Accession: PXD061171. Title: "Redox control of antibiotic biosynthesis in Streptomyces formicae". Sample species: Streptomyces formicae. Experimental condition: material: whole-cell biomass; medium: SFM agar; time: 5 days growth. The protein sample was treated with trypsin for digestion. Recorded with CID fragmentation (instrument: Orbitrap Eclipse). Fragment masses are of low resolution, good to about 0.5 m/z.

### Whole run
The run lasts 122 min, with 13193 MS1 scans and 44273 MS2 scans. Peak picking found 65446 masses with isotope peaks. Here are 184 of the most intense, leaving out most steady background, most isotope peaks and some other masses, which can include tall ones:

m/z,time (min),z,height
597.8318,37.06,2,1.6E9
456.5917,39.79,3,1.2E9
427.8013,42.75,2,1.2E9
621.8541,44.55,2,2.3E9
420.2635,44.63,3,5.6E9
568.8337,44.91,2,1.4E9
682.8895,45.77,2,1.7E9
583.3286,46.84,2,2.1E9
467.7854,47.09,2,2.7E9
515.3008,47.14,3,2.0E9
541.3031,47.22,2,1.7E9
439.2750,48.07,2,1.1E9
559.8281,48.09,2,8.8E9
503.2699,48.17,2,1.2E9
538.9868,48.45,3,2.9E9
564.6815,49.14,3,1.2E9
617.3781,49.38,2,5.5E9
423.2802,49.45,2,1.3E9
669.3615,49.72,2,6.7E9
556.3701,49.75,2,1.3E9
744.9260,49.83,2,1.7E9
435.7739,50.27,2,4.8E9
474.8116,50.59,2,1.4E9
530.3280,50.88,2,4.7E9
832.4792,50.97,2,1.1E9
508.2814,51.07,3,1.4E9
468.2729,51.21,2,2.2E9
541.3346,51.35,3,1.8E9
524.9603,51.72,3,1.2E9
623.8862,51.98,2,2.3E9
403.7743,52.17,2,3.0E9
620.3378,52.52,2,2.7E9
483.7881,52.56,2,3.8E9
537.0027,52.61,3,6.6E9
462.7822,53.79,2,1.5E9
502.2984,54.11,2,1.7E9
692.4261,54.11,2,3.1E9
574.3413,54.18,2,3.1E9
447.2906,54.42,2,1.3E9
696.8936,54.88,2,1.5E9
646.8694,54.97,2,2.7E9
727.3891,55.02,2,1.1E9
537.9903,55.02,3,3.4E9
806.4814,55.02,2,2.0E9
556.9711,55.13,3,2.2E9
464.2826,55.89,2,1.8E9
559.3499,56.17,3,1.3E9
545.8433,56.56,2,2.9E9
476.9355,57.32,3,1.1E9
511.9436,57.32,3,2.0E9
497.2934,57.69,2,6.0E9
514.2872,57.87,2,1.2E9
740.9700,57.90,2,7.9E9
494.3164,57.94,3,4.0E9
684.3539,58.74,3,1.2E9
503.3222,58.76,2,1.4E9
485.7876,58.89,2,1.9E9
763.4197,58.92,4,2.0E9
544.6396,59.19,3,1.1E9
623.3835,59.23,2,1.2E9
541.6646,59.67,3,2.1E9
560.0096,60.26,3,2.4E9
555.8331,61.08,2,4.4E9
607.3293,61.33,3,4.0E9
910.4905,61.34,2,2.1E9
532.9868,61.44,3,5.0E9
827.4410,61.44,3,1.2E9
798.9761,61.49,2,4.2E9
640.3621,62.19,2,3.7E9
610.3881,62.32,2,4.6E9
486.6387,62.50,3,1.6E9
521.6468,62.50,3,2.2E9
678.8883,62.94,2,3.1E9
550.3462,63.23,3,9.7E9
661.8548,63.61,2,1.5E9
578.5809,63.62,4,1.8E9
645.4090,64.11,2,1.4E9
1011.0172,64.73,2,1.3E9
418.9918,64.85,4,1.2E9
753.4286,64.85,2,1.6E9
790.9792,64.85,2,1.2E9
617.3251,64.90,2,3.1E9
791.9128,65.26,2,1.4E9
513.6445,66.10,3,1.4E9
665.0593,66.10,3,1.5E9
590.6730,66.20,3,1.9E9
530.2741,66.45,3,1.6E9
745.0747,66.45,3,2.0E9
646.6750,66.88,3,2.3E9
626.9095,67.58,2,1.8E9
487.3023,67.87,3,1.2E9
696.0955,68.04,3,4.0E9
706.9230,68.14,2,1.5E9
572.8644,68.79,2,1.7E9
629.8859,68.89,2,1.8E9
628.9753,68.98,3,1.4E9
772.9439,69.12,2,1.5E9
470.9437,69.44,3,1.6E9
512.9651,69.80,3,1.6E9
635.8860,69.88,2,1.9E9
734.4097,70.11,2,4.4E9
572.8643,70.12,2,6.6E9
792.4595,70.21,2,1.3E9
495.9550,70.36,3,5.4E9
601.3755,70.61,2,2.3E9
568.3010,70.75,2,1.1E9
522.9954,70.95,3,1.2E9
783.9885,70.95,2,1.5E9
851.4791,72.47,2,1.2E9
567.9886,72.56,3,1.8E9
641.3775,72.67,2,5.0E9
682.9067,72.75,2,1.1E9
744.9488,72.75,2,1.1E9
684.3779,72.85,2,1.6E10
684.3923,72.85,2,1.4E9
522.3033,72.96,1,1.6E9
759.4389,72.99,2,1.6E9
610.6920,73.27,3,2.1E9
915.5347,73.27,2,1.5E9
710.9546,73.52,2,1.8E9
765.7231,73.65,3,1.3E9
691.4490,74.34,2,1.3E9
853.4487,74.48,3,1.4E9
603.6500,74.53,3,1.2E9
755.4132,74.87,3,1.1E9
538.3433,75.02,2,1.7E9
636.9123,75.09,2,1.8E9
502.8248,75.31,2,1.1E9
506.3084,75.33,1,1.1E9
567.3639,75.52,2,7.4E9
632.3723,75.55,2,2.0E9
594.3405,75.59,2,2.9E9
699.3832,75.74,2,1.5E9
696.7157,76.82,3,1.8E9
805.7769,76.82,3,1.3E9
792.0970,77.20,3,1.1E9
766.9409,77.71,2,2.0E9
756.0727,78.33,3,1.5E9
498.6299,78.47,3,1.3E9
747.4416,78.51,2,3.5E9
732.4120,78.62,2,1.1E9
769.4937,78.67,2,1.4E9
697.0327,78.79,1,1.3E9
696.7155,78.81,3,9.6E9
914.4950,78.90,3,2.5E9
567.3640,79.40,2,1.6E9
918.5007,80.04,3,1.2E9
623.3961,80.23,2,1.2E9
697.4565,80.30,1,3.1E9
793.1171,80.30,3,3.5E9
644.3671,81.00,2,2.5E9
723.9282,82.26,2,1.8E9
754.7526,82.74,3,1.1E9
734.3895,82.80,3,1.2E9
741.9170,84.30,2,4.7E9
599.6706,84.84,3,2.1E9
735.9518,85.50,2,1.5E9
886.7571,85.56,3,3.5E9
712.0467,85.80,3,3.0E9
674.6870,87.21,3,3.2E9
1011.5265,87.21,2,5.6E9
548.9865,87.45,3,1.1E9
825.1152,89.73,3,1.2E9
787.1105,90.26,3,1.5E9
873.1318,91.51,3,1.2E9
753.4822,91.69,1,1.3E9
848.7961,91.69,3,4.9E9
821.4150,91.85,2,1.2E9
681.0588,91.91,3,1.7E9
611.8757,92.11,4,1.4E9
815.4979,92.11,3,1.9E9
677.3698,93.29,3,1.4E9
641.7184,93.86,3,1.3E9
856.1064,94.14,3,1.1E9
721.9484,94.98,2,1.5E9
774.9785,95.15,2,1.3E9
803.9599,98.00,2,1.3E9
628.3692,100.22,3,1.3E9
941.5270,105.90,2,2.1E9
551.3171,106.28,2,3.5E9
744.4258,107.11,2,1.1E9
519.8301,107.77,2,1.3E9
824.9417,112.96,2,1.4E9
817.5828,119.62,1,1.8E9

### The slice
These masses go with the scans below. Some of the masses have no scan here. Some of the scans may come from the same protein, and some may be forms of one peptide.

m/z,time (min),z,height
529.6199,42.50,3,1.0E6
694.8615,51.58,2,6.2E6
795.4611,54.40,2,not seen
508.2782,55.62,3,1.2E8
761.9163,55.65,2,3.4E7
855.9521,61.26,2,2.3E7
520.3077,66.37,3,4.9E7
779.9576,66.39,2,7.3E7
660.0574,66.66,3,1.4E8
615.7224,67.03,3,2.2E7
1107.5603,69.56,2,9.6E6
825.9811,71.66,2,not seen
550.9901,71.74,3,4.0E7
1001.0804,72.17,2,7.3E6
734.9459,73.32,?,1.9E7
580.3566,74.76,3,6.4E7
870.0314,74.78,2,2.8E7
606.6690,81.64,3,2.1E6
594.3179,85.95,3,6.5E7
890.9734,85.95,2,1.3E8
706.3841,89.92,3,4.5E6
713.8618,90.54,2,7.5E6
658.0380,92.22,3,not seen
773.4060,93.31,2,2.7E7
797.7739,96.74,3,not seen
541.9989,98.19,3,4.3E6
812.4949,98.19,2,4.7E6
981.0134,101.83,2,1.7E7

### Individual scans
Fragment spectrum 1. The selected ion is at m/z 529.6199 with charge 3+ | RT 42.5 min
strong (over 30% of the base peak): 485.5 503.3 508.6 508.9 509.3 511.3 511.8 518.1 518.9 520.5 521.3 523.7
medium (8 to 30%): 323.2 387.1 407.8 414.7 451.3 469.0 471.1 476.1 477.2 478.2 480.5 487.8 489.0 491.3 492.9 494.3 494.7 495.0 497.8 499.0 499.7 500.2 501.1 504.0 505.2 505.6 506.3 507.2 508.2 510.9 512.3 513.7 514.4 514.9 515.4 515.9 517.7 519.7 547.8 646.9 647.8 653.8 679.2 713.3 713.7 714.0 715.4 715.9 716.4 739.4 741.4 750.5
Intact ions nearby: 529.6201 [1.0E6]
Suggested sequence: not identified

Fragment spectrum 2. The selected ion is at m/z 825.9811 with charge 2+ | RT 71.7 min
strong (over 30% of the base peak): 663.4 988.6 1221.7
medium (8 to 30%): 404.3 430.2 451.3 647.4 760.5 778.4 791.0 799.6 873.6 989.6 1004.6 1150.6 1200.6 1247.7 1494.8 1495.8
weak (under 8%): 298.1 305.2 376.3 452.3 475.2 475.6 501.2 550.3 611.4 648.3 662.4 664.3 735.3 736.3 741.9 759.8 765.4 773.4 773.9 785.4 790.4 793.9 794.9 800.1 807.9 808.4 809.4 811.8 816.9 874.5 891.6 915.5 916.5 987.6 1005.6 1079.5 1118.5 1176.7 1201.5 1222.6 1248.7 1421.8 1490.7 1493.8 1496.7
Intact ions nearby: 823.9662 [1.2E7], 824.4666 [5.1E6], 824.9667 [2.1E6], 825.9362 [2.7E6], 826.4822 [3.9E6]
Suggested sequence: (+304.21)-VAGDLIDPDK(+304.21)
How sure: 50%
Alternatives: (+304.21)-VAGDIIDPDK(+304.21) (confidence 50%)
The sequence fits with Ile and with Leu.
Peak annotations (first sequence):
376.3,a1
404.3,b1
451.3,y1
452.3,y1 isotope
475.2,b2
647.4,b4
648.3,b4 isotope
663.4,y3
664.3,y3 isotope
760.5,b5
778.4,y4
816.9,parent-H2O^2+
873.6,b6
891.6,y5
987.6,y6-NH3
988.6,b7
989.6,b7 isotope
1004.6,y6
1005.6,y6 isotope
1176.7,y8
1200.6,b9
1201.5,b9 isotope
1247.7,y9
1248.7,y9 isotope

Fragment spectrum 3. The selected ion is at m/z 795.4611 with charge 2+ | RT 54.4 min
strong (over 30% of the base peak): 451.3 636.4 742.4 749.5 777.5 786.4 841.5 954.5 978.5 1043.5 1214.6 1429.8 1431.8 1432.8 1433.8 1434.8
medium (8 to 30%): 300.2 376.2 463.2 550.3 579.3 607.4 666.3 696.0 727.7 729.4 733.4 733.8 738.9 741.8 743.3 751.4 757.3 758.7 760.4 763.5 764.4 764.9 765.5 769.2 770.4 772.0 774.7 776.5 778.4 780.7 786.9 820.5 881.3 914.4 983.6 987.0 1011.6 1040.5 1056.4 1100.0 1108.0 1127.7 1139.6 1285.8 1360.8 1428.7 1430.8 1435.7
Suggested sequence: (+304.21)-ASSGYAIGQK(+304.21)
How sure: 99%
Peak annotations:
376.2,b1
451.3,y1
463.2,b2
550.3,b3
579.3,y2 or a4
607.4,b4
636.4,y3
749.5,y4
770.4,b5
786.4,parent-H2O^2+
820.5,y5
841.5,b6
954.5,b7
983.6,y6
1011.6,b8
1040.5,y7
1127.7,y8
1139.6,b9
1214.6,y9

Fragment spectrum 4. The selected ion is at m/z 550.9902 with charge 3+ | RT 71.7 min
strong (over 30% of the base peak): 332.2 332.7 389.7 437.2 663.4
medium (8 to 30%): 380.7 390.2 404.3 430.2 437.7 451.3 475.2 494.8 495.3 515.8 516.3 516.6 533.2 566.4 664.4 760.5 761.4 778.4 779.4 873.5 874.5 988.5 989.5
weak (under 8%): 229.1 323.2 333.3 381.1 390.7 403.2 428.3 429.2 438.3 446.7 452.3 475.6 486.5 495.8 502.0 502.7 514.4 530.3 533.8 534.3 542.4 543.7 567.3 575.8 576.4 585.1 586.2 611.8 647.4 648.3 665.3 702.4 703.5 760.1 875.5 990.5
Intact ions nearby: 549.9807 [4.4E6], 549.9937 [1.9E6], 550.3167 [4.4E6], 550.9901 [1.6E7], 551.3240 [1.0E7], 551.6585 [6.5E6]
Suggested sequence: (+304.21)-VAGDLIDPDK(+304.21)
How sure: 50%
Alternatives: (+304.21)-VAGDIIDPDK(+304.21) (confidence 50%)
The sequence fits with Ile and with Leu.
Peak annotations (first sequence):
332.2,y3^2+
380.7,b5^2+
389.7,y4^2+
404.3,b1
428.3,b6-H2O^2+
437.2,b6^2+
451.3,y1
452.3,y1 isotope
475.2,b2
494.8,b7^2+
514.4,b3-H2O
566.4,y2
567.3,y2 isotope
647.4,b4
648.3,b4 isotope
663.4,y3
664.4,y3 isotope
760.5,b5
778.4,y4
873.5,b6
874.5,b6 isotope
988.5,b7

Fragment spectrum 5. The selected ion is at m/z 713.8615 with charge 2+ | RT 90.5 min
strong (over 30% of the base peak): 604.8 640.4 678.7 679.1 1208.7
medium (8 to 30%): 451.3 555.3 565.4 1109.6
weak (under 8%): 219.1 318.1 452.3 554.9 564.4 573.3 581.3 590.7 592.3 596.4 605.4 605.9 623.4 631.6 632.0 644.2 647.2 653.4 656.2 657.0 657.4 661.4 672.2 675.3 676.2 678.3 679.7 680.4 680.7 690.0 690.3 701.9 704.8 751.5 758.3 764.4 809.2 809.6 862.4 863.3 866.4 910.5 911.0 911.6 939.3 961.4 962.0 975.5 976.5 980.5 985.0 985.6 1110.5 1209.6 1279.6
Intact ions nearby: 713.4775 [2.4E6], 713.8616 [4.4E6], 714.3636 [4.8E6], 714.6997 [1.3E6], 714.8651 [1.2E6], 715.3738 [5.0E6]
Suggested sequence: (+304.21)-FIWDNEVAE
How sure: 90%
Peak annotations:
219.1,y2
318.1,y3
452.3,b1
565.4,b2
704.8,parent-H2O^2+
751.5,b3
862.4,y7
863.3,y7 isotope
866.4,b4
975.5,y8
980.5,b5
1109.6,b6
1110.5,b6 isotope
1208.7,b7
1209.6,b7 isotope

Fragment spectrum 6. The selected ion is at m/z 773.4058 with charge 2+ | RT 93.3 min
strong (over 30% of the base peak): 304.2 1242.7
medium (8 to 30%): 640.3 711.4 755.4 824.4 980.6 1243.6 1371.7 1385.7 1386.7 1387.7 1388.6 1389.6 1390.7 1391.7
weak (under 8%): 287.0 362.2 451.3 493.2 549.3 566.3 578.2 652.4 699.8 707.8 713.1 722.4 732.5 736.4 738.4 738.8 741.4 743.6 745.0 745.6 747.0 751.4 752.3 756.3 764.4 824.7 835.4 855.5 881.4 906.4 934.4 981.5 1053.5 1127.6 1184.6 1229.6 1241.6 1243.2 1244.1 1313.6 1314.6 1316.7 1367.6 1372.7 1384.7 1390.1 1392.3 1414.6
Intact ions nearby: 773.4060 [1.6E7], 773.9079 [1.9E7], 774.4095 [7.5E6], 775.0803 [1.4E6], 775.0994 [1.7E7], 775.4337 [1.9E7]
Suggested sequence: (+304.21)-GMFALGVFDER
How sure: 99%
Peak annotations:
304.2,y2
362.2,b1
493.2,b2
549.3,y4-NH3
566.3,y4
640.3,b3
711.4,b4
722.4,y6
764.4,parent-H2O^2+
824.4,b5
835.4,y7
881.4,b6
906.4,y8
980.6,b7
981.5,b7 isotope
1053.5,y9
1127.6,b8
1184.6,y10
1242.7,b9
1371.7,b10
1372.7,b10 isotope

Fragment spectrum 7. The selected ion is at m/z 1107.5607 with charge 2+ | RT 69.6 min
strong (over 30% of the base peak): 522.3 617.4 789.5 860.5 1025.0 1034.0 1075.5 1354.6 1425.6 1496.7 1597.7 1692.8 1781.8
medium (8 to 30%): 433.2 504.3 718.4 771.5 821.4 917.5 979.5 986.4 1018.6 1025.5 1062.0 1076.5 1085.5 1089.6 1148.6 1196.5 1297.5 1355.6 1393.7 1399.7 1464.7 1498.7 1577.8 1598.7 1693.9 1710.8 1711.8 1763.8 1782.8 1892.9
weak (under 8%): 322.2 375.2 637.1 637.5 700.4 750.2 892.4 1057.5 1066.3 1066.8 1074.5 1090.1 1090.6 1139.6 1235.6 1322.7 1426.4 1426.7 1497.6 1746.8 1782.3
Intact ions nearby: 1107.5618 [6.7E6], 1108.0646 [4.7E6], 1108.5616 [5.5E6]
Suggested sequence: (+304.21)-QAITAAGTGC(+57.02)SAALDAERF
How sure: 99%
Peak annotations:
322.2,y2
433.2,b1
504.3,b2
522.3,y4
617.4,b3
637.1,y5
700.4,b4-H2O
718.4,b4
750.2,y6
771.5,b5-H2O
789.5,b5
821.4,y7
860.5,b6
892.4,y8
917.5,b7
979.5,y9
1018.6,b8
1025.0,b18^2+
1057.5,b9-H2O
1075.5,b9
1076.5,b9 isotope
1139.6,y10
1196.5,y11
1235.6,b10
1297.5,y12
1322.7,b11
1354.6,y13
1355.6,y13 isotope
1393.7,b12
1425.6,y14
1426.4,y14 isotope
1464.7,b13
1496.7,y15
1497.6,y15 isotope
1577.8,b14
1597.7,y16
1598.7,y16 isotope
1692.8,b15
1693.9,b15 isotope
1710.8,y17
1711.8,y17 isotope
1746.8,b16-NH3
1763.8,b16 or y18-H2O
1781.8,y18
1892.9,b17

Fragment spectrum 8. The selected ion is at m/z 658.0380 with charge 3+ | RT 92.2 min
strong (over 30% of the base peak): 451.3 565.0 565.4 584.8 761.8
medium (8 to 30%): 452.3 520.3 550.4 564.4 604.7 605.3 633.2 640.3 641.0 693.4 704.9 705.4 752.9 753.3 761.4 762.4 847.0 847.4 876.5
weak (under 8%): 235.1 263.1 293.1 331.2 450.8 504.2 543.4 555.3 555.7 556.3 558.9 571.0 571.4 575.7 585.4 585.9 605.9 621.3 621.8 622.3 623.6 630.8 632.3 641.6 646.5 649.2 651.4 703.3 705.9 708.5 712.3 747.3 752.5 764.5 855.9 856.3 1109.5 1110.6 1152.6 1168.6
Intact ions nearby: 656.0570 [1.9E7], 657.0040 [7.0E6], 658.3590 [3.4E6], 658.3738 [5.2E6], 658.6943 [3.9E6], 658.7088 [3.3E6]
Against scan 5, this peptide measures about 545.38 Da heavier. The peaks in common include that scan's b2 and b6. Moved by the same mass: scan 5's y2 to 764.5 (y4 here).
Suggested sequence: (+304.21)-FIWDNEVAEIK(+304.21)
How sure: 99%
Peak annotations:
451.3,y1
555.3,b6^2+
564.4,y2
565.4,b2
604.7,b7^2+
640.3,b8^2+
693.4,y3
704.9,b9^2+ or y9^2+
761.8,b10^2+
764.5,y4
1109.5,b6

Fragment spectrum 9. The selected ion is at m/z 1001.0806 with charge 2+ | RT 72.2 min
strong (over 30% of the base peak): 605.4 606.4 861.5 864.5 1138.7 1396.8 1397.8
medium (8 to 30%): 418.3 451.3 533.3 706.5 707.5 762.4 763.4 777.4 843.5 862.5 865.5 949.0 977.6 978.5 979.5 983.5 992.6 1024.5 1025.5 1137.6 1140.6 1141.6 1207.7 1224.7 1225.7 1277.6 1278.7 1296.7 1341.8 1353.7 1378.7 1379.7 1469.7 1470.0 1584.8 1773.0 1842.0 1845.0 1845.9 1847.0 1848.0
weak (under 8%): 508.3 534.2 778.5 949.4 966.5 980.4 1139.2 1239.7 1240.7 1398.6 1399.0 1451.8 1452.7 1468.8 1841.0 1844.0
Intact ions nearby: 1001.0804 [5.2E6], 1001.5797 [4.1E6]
Suggested sequence: (+304.21)-IDQTVYLSATPGK(+304.21)
How sure: 99%
Peak annotations:
418.3,b1
451.3,y1
508.3,y2
533.3,b2
534.2,b2 isotope
605.4,y3
606.4,y3 isotope
706.5,y4
762.4,b4
777.4,y5
843.5,b5-H2O
861.5,b5
862.5,b5 isotope
864.5,y6
865.5,y6 isotope
977.6,y7
978.5,y7 isotope
1024.5,b6
1137.6,b7
1140.6,y8
1207.7,b8-NH3
1224.7,b8
1239.7,y9
1277.6,b9-H2O
1278.7,b9-NH3
1378.7,b10-H2O
1379.7,b10-NH3
1396.8,b10
1451.8,y11-NH3
1452.7,y11-NH3 isotope
1468.8,y11

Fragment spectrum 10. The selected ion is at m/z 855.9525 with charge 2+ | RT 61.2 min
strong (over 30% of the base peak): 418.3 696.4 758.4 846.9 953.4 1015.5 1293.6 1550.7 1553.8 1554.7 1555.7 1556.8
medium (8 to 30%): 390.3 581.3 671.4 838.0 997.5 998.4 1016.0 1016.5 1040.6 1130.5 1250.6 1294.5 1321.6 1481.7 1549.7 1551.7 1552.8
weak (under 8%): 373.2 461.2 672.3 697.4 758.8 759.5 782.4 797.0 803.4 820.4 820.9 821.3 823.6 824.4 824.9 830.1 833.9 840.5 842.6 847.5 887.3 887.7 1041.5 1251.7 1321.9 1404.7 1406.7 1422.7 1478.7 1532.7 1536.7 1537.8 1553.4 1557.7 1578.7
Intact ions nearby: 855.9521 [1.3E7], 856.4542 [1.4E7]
Suggested sequence: (+304.21)-LYDQESPIATGGR
How sure: 99%
Peak annotations:
373.2,y4-NH3
390.3,a1 or y4
418.3,b1
461.2,y5
581.3,b2
671.4,y7
672.3,y7 isotope
696.4,b3
697.4,b3 isotope
758.4,y8
824.4,b4
846.9,parent-H2O^2+
887.3,y9
953.4,b5
997.5,y10-H2O
998.4,y10-NH3
1015.5,y10
1040.6,b6
1041.5,b6 isotope
1130.5,y11
1250.6,b8
1251.7,b8 isotope
1293.6,y12
1294.5,y12 isotope
1321.6,b9
1404.7,b10-H2O
1422.7,b10
1536.7,b12
1537.8,b12 isotope

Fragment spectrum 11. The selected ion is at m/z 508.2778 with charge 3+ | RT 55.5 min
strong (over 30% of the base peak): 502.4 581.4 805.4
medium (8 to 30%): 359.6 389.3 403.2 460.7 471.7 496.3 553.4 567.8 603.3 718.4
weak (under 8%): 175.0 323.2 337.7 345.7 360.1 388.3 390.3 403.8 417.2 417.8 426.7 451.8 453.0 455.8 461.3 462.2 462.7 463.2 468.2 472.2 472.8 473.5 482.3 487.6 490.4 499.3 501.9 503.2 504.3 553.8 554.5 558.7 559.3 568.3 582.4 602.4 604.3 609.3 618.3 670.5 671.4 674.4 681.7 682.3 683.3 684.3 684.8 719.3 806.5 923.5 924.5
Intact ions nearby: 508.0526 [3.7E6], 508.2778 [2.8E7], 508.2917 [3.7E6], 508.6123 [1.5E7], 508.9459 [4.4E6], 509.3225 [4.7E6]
Suggested sequence: (+304.21)-YLHSDVDTLR
How sure: 99%
Peak annotations:
175.0,y1
359.6,y6^2+ or b3^2+
389.3,y3
390.3,y3 isotope
403.2,y7^2+ or b4^2+
460.7,b5^2+
468.2,b1
471.7,y8^2+
502.4,parent-H2O^3+
553.4,a2
567.8,b7^2+
581.4,b2
582.4,b2 isotope
603.3,y5
604.3,y5 isotope
618.3,b8^2+
718.4,y6 or b3
805.4,y7 or b4
924.5,y8-H2O

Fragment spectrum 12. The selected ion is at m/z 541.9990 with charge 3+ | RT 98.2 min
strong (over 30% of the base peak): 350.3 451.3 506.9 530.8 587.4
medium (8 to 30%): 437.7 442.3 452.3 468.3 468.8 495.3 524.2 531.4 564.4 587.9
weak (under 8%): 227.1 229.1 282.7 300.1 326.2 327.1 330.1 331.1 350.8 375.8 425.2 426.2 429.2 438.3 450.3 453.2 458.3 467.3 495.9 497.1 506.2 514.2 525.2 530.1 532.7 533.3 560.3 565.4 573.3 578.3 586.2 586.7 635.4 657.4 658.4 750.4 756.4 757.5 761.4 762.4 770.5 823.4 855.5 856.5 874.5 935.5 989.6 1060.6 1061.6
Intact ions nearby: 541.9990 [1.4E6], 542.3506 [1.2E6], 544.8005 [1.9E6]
Suggested sequence: (+304.21)-LDDLIDAIK(+304.21)
How sure: 99%
Peak annotations:
437.7,b5^2+
451.3,y1
452.3,y1 isotope
495.3,b6^2+
530.8,b7^2+
533.3,b2
564.4,y2
565.4,y2 isotope
587.4,b8^2+
635.4,y3
750.4,y4
761.4,b4
762.4,b4 isotope
856.5,b5-H2O
874.5,b5
989.6,b6
1060.6,b7
1061.6,b7 isotope

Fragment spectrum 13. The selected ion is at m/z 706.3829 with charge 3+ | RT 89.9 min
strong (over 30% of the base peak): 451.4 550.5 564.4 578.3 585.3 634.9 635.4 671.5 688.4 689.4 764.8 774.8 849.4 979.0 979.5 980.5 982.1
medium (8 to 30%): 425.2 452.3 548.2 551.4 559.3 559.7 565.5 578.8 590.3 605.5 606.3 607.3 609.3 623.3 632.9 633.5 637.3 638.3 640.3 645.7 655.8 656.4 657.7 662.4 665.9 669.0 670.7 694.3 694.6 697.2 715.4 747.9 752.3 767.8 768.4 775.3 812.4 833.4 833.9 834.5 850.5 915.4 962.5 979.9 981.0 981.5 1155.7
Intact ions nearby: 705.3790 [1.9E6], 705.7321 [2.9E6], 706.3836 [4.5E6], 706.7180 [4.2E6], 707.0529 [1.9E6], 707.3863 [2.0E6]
Suggested sequence: (+304.21)-RFLSFAELPEETAFR
How sure: 90%
Peak annotations:
425.2,y7^2+
578.3,b7^2+
590.3,b2-H2O
606.3,y5-NH3
623.3,y5
634.9,b8^2+
747.9,b10^2+
752.3,y6
812.4,b11^2+
849.4,y7
850.5,y7 isotope
962.5,y8
1155.7,b7

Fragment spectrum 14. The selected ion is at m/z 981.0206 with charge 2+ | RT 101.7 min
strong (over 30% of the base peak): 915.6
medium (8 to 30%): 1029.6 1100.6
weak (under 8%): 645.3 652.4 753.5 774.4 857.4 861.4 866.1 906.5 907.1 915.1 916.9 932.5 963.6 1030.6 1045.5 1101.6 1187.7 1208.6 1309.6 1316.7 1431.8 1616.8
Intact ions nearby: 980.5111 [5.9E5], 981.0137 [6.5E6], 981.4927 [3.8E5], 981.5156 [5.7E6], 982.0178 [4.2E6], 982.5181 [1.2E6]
Suggested sequence: (+304.21)-FLSFAELPEETAFR
How sure: 60%
Peak annotations:
652.4,b3

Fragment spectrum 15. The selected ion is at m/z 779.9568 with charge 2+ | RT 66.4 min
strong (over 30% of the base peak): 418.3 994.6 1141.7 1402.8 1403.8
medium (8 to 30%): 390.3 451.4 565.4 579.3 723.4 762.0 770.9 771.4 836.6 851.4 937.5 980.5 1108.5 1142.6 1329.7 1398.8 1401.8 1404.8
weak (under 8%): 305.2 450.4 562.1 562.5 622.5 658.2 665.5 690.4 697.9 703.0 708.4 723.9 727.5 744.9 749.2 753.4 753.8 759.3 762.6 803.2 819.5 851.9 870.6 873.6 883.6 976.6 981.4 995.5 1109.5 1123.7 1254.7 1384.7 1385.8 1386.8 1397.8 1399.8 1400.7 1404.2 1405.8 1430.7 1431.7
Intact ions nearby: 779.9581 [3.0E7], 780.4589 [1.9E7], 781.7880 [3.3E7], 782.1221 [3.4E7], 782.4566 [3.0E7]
Suggested sequence: (+304.21)-IFGTQEQK(+304.21)
How sure: 99%
Peak annotations:
390.3,a1
418.3,b1
451.4,y1
565.4,b2
579.3,y2
622.5,b3
690.4,y3-H2O
708.4,y3
723.4,b4
770.9,parent-H2O^2+
819.5,y4-NH3
836.6,y4
851.4,b5
937.5,y5
976.6,y6-H2O
980.5,b6
981.4,b6 isotope
994.6,y6
995.5,y6 isotope
1108.5,b7
1109.5,b7 isotope
1123.7,y7-H2O
1141.7,y7
1142.6,y7 isotope

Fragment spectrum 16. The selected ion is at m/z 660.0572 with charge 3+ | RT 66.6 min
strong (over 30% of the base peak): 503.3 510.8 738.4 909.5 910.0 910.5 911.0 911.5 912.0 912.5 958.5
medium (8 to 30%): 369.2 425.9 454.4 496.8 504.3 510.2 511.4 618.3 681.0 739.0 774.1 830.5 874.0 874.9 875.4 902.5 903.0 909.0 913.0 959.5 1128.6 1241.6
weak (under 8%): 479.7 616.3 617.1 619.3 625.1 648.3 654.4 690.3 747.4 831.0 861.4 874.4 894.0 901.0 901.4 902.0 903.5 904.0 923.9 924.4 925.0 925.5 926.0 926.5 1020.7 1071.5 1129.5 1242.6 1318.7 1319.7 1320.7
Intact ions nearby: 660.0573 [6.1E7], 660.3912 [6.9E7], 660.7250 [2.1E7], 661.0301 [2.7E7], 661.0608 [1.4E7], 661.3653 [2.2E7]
Suggested sequence: (+304.21)-K(+304.21)LGLPNEDALSGR
How sure: 99%
Peak annotations:
369.2,b1^2+
425.9,b2^2+
454.4,b3^2+
479.7,y9^2+
503.3,y5
504.3,y5 isotope
510.8,b4^2+
618.3,y6
619.3,y6 isotope
681.0,b7^2+
738.4,b8^2+
747.4,y7
774.1,b9^2+
830.5,b10^2+
861.4,y8
874.0,b11^2+
903.0,b12^2+
958.5,y9
959.5,y9 isotope
1020.7,b4
1071.5,y10
1128.6,y11
1129.5,y11 isotope
1241.6,y12
1242.6,y12 isotope

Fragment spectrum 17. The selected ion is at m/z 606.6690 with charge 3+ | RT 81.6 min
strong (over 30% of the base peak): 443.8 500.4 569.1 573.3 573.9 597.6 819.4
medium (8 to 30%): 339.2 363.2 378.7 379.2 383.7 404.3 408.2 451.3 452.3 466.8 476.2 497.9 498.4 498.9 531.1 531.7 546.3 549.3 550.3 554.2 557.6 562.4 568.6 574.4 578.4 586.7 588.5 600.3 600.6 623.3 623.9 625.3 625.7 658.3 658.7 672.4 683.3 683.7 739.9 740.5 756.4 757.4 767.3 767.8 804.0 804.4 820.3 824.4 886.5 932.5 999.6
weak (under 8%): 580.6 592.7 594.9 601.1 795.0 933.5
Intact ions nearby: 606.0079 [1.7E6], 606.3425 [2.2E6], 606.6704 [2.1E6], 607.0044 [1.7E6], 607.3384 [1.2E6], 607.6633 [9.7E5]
Suggested sequence: (+304.21)-LGPDQALM(+15.99)VPIGMR
How sure: 99%
Peak annotations:
363.2,y3
443.8,b6^2+
466.8,y8^2+
476.2,y4
500.4,b7^2+
573.3,y5
573.9,b8^2+
623.3,b9^2+
672.4,y6 or y12^2+
819.4,y7
820.3,y7 isotope
886.5,b6
932.5,y8
933.5,y8 isotope
999.6,b7

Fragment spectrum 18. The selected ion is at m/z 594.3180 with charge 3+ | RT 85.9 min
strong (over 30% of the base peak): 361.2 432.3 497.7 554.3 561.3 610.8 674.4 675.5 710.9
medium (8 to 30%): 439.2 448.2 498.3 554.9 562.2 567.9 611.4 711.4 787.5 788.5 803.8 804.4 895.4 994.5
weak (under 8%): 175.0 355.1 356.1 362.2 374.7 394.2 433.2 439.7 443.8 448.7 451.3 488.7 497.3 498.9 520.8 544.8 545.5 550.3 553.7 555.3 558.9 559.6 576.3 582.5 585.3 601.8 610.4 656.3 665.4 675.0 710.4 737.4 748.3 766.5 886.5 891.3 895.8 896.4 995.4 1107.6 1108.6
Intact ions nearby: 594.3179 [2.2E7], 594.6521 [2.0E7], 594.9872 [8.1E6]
Suggested sequence: (+304.21)-GTSDTEVLLEAWR
How sure: 99%
Peak annotations:
175.0,y1
361.2,y2
394.2,y6^2+
432.3,y3
433.2,y3 isotope
439.2,b6-H2O^2+
443.8,y7^2+
448.2,b6^2+
497.7,b7^2+
545.5,b8-H2O^2+
550.3,b3
554.3,b8^2+
558.9,y9^2+
561.3,y4
562.2,y4 isotope
601.8,b9-H2O^2+
610.8,b9^2+
665.4,b4
674.4,y5
675.5,b10^2+
710.4,y12^2+
766.5,b5
787.5,y6
788.5,y6 isotope
803.8,b12^2+
886.5,y7
895.4,b6
994.5,b7
995.4,b7 isotope
1107.6,b8
1108.6,b8 isotope

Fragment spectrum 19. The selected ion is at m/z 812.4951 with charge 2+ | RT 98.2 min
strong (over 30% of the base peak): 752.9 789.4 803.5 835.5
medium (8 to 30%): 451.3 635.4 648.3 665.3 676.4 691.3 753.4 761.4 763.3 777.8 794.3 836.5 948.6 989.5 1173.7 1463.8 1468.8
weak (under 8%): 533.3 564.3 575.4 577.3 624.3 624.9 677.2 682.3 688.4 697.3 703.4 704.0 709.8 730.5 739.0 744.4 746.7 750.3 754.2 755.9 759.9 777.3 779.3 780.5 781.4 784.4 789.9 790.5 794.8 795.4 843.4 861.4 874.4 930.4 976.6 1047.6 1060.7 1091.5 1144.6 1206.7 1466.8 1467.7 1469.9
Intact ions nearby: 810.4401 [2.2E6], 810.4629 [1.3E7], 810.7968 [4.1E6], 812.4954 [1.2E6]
Same neutral mass as scan 12, at another charge and at about the same time. Shared peaks include scan 12's b2, b4, b5, b6, b7, y1, y2 and y3.
Suggested sequence: (+304.21)-LDDLIDAIK(+304.21)
How sure: 99%
Peak annotations:
451.3,y1
533.3,b2
564.3,y2
635.4,y3
648.3,b3
761.4,b4
803.5,parent-H2O^2+
874.4,b5
976.6,y6
989.5,b6
1060.7,b7
1173.7,b8
1206.7,y8

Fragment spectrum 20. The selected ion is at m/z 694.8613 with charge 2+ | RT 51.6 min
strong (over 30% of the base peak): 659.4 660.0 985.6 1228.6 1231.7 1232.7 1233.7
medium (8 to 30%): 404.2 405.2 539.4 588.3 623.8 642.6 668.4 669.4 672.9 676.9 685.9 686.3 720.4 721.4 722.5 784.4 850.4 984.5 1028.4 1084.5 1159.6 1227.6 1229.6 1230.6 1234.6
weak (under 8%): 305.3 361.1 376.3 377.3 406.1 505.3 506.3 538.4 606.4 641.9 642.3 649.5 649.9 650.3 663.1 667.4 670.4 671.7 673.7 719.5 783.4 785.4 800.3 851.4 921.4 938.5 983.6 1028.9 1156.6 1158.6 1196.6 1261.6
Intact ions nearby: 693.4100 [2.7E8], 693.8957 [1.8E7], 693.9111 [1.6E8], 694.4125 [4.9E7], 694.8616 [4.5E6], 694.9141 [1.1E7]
Suggested sequence: (+304.21)-YAC(+57.02)TVESVR
How sure: 50%
Peak annotations:
361.1,y3
539.4,b2
685.9,parent-H2O^2+
800.3,b4
850.4,y7
921.4,y8
1028.4,b6
1196.6,b8-H2O

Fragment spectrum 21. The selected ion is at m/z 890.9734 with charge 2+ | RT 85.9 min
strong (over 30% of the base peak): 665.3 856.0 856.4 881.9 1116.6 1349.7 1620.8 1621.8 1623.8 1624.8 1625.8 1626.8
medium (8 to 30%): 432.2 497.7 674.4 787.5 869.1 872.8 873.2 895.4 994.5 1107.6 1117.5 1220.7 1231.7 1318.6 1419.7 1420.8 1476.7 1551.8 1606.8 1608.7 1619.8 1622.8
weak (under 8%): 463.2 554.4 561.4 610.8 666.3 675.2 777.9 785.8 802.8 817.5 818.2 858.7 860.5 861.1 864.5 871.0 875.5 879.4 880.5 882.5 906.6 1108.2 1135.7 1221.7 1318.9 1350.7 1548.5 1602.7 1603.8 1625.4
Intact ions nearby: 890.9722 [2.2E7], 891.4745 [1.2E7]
Same neutral mass as scan 18, at another charge and at about the same time. Recurring here: scan 18's b4, b6, b7, b8, y3, y4, y5 and y6.
Suggested sequence: (+304.21)-GTSDTEVLLEAWR
How sure: 99%
Peak annotations:
432.2,y3
463.2,b2
561.4,y4
665.3,b4
666.3,b4 isotope
674.4,y5
787.5,y6
881.9,parent-H2O^2+
895.4,b6
994.5,b7
1107.6,b8
1116.6,y9
1117.5,y9 isotope
1220.7,b9
1221.7,b9 isotope
1231.7,y10
1318.6,y11
1349.7,b10
1350.7,b10 isotope
1419.7,y12
1420.8,b11
1606.8,b12

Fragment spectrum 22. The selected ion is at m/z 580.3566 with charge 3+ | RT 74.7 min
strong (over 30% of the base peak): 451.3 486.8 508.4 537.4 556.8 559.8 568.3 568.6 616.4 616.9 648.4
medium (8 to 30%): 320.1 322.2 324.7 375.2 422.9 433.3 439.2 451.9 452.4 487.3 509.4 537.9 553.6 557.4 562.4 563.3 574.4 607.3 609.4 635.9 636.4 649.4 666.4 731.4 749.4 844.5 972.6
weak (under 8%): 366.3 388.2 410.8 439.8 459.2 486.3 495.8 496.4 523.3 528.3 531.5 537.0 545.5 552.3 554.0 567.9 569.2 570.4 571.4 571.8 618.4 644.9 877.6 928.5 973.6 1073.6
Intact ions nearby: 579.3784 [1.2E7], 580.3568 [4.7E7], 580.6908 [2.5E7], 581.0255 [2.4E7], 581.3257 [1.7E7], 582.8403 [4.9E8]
Suggested sequence: (+304.21)-DVVLLGATGTGK(+304.21)
How sure: 99%
Peak annotations:
410.8,y6-H2O^2+
422.9,b5^2+
433.3,y1-H2O
439.2,y7-H2O^2+
451.3,y1
486.8,b7^2+
495.8,y8-H2O^2+
508.4,y2
509.4,y2 isotope
528.3,b8-H2O^2+
537.4,b8^2+
552.3,y9-H2O^2+
556.8,b9-H2O^2+
574.4,parent-H2O^3+
609.4,y3
616.4,b10^2+
618.4,b3
635.9,b11-H2O^2+
644.9,b11^2+
666.4,y4
731.4,b4
749.4,y5-H2O
844.5,b5
972.6,b7
973.6,b7 isotope
1073.6,b8

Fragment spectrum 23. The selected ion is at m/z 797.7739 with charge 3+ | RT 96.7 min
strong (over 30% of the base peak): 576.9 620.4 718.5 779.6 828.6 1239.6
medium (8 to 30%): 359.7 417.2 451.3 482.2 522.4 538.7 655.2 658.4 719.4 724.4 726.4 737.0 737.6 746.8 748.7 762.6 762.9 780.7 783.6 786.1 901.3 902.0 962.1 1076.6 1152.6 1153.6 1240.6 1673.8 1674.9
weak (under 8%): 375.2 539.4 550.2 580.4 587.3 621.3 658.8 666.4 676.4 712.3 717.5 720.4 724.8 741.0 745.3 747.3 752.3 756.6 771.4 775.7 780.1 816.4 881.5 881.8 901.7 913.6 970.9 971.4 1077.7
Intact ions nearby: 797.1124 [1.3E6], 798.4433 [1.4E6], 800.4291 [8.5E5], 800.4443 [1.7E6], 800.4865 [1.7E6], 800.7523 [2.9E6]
Suggested sequence: (+304.21)-DPLEGFLYPSSYPVAK(+304.21)
How sure: 99%
Peak annotations:
359.7,y4^2+
451.3,y1
482.2,b6^2+
522.4,y2
538.7,b7^2+
576.9,y8^2+
620.4,b8^2+
658.4,y9^2+
712.3,b10^2+
718.5,y4
719.4,y4 isotope
746.8,b11-H2O^2+
779.6,y11-H2O^2+
816.4,b5
828.6,b12-H2O^2+
962.1,b15-H2O^2+
970.9,b15^2+
1076.6,b7
1077.7,b7 isotope
1152.6,y8
1153.6,y8 isotope
1239.6,b8
1240.6,b8 isotope
1673.8,b12
1674.9,b12 isotope

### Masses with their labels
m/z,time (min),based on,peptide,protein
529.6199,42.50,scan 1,no label,-
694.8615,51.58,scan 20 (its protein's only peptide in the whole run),(+304.21)-YAC(+57.02)TVESVR (only a guess),"Transcriptional regulator, TetR family (A0A291Q0U8), if the peptide is right (rests on one peptide)"
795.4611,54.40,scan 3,(+304.21)-ASSGYAIGQK(+304.21),mltG
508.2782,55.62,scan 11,(+304.21)-YLHSDVDTLR,uvrB
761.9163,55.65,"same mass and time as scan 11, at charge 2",(+304.21)-YLHSDVDTLR,uvrB
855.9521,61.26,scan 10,(+304.21)-LYDQESPIATGGR,Acyl-CoA thioesterase 2 (A0A291Q216)
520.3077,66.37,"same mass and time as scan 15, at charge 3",(+304.21)-IFGTQEQK(+304.21),Butyryl-CoA dehydrogenase (A0A291QHD7)
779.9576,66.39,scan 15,(+304.21)-IFGTQEQK(+304.21),Butyryl-CoA dehydrogenase (A0A291QHD7)
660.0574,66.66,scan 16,(+304.21)-K(+304.21)LGLPNEDALSGR,Thioredoxin reductase (A0A291QBI7)
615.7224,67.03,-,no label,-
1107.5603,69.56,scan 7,(+304.21)-QAITAAGTGC(+57.02)SAALDAERF,Thioredoxin reductase (A0A291QBI7)
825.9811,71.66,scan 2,(+304.21)-VAGDLIDPDK(+304.21) (I or L uncertain),Butyryl-CoA dehydrogenase (A0A291QHD7)
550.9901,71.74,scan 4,(+304.21)-VAGDLIDPDK(+304.21) (I or L uncertain),Butyryl-CoA dehydrogenase (A0A291QHD7)
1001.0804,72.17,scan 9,(+304.21)-IDQTVYLSATPGK(+304.21),uvrB
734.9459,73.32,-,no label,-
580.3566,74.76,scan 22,(+304.21)-DVVLLGATGTGK(+304.21),uvrB
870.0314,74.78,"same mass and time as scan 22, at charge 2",(+304.21)-DVVLLGATGTGK(+304.21),uvrB
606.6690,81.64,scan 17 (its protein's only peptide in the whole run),(+304.21)-LGPDQALM(+15.99)VPIGMR,Cupin (Cyclase/monooxygenase) (A0A291QJF4) (rests on one peptide)
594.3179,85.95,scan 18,(+304.21)-GTSDTEVLLEAWR,asparagine synthase (glutamine-hydrolyzing) (A0A291Q0G2)
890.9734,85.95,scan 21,(+304.21)-GTSDTEVLLEAWR,asparagine synthase (glutamine-hydrolyzing) (A0A291Q0G2)
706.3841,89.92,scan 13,(+304.21)-RFLSFAELPEETAFR,asparagine synthase (glutamine-hydrolyzing) (A0A291Q0G2)
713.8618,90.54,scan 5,(+304.21)-FIWDNEVAE,Thioredoxin reductase (A0A291QBI7)
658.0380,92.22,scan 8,(+304.21)-FIWDNEVAEIK(+304.21),Thioredoxin reductase (A0A291QBI7)
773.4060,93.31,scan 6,(+304.21)-GMFALGVFDER,asparagine synthase (glutamine-hydrolyzing) (A0A291Q0G2)
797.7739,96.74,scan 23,(+304.21)-DPLEGFLYPSSYPVAK(+304.21),mltG
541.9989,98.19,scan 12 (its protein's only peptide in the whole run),(+304.21)-LDDLIDAIK(+304.21),ATP-dependent Clp protease ATP-binding subunit ClpA (A0A291QKD4) (rests on one peptide)
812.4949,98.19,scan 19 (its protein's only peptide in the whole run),(+304.21)-LDDLIDAIK(+304.21),ATP-dependent Clp protease ATP-binding subunit ClpA (A0A291QKD4) (rests on one peptide)
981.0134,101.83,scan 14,(+304.21)-FLSFAELPEETAFR (uncertain),"asparagine synthase (glutamine-hydrolyzing) (A0A291Q0G2), if the peptide is right"

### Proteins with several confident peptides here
- Scans 2, 4 and 15: 2 peptides of Butyryl-CoA dehydrogenase (KY5_5837, A0A291QHD7). These scans cover residues 154-161 and 449-458 of its 649 residues.
- Scans 3 and 23: 2 peptides of Endolytic murein transglycosylase (mltG, A0A291Q3L5). These scans cover residues 308-317 and 423-438 of its 612 residues.
- Scans 5, 7, 8 and 16: 4 peptides of Thioredoxin reductase (KY5_4053, A0A291QBI7). These scans cover residues 119-131, 199-209 and 287-305 of its 319 residues.
- Scans 6, 13, 18 and 21: 3 peptides of asparagine synthase (glutamine-hydrolyzing) (KY5_0162c, A0A291Q0G2). These scans cover residues 96-108, 120-130 and 426-440 of its 641 residues. Scan 14 may belong here too.
- Scans 9, 11 and 22: 3 peptides of UvrABC system protein B (uvrB, A0A291Q5Z6). These scans cover residues 43-54, 394-406 and 482-491 of its 712 residues.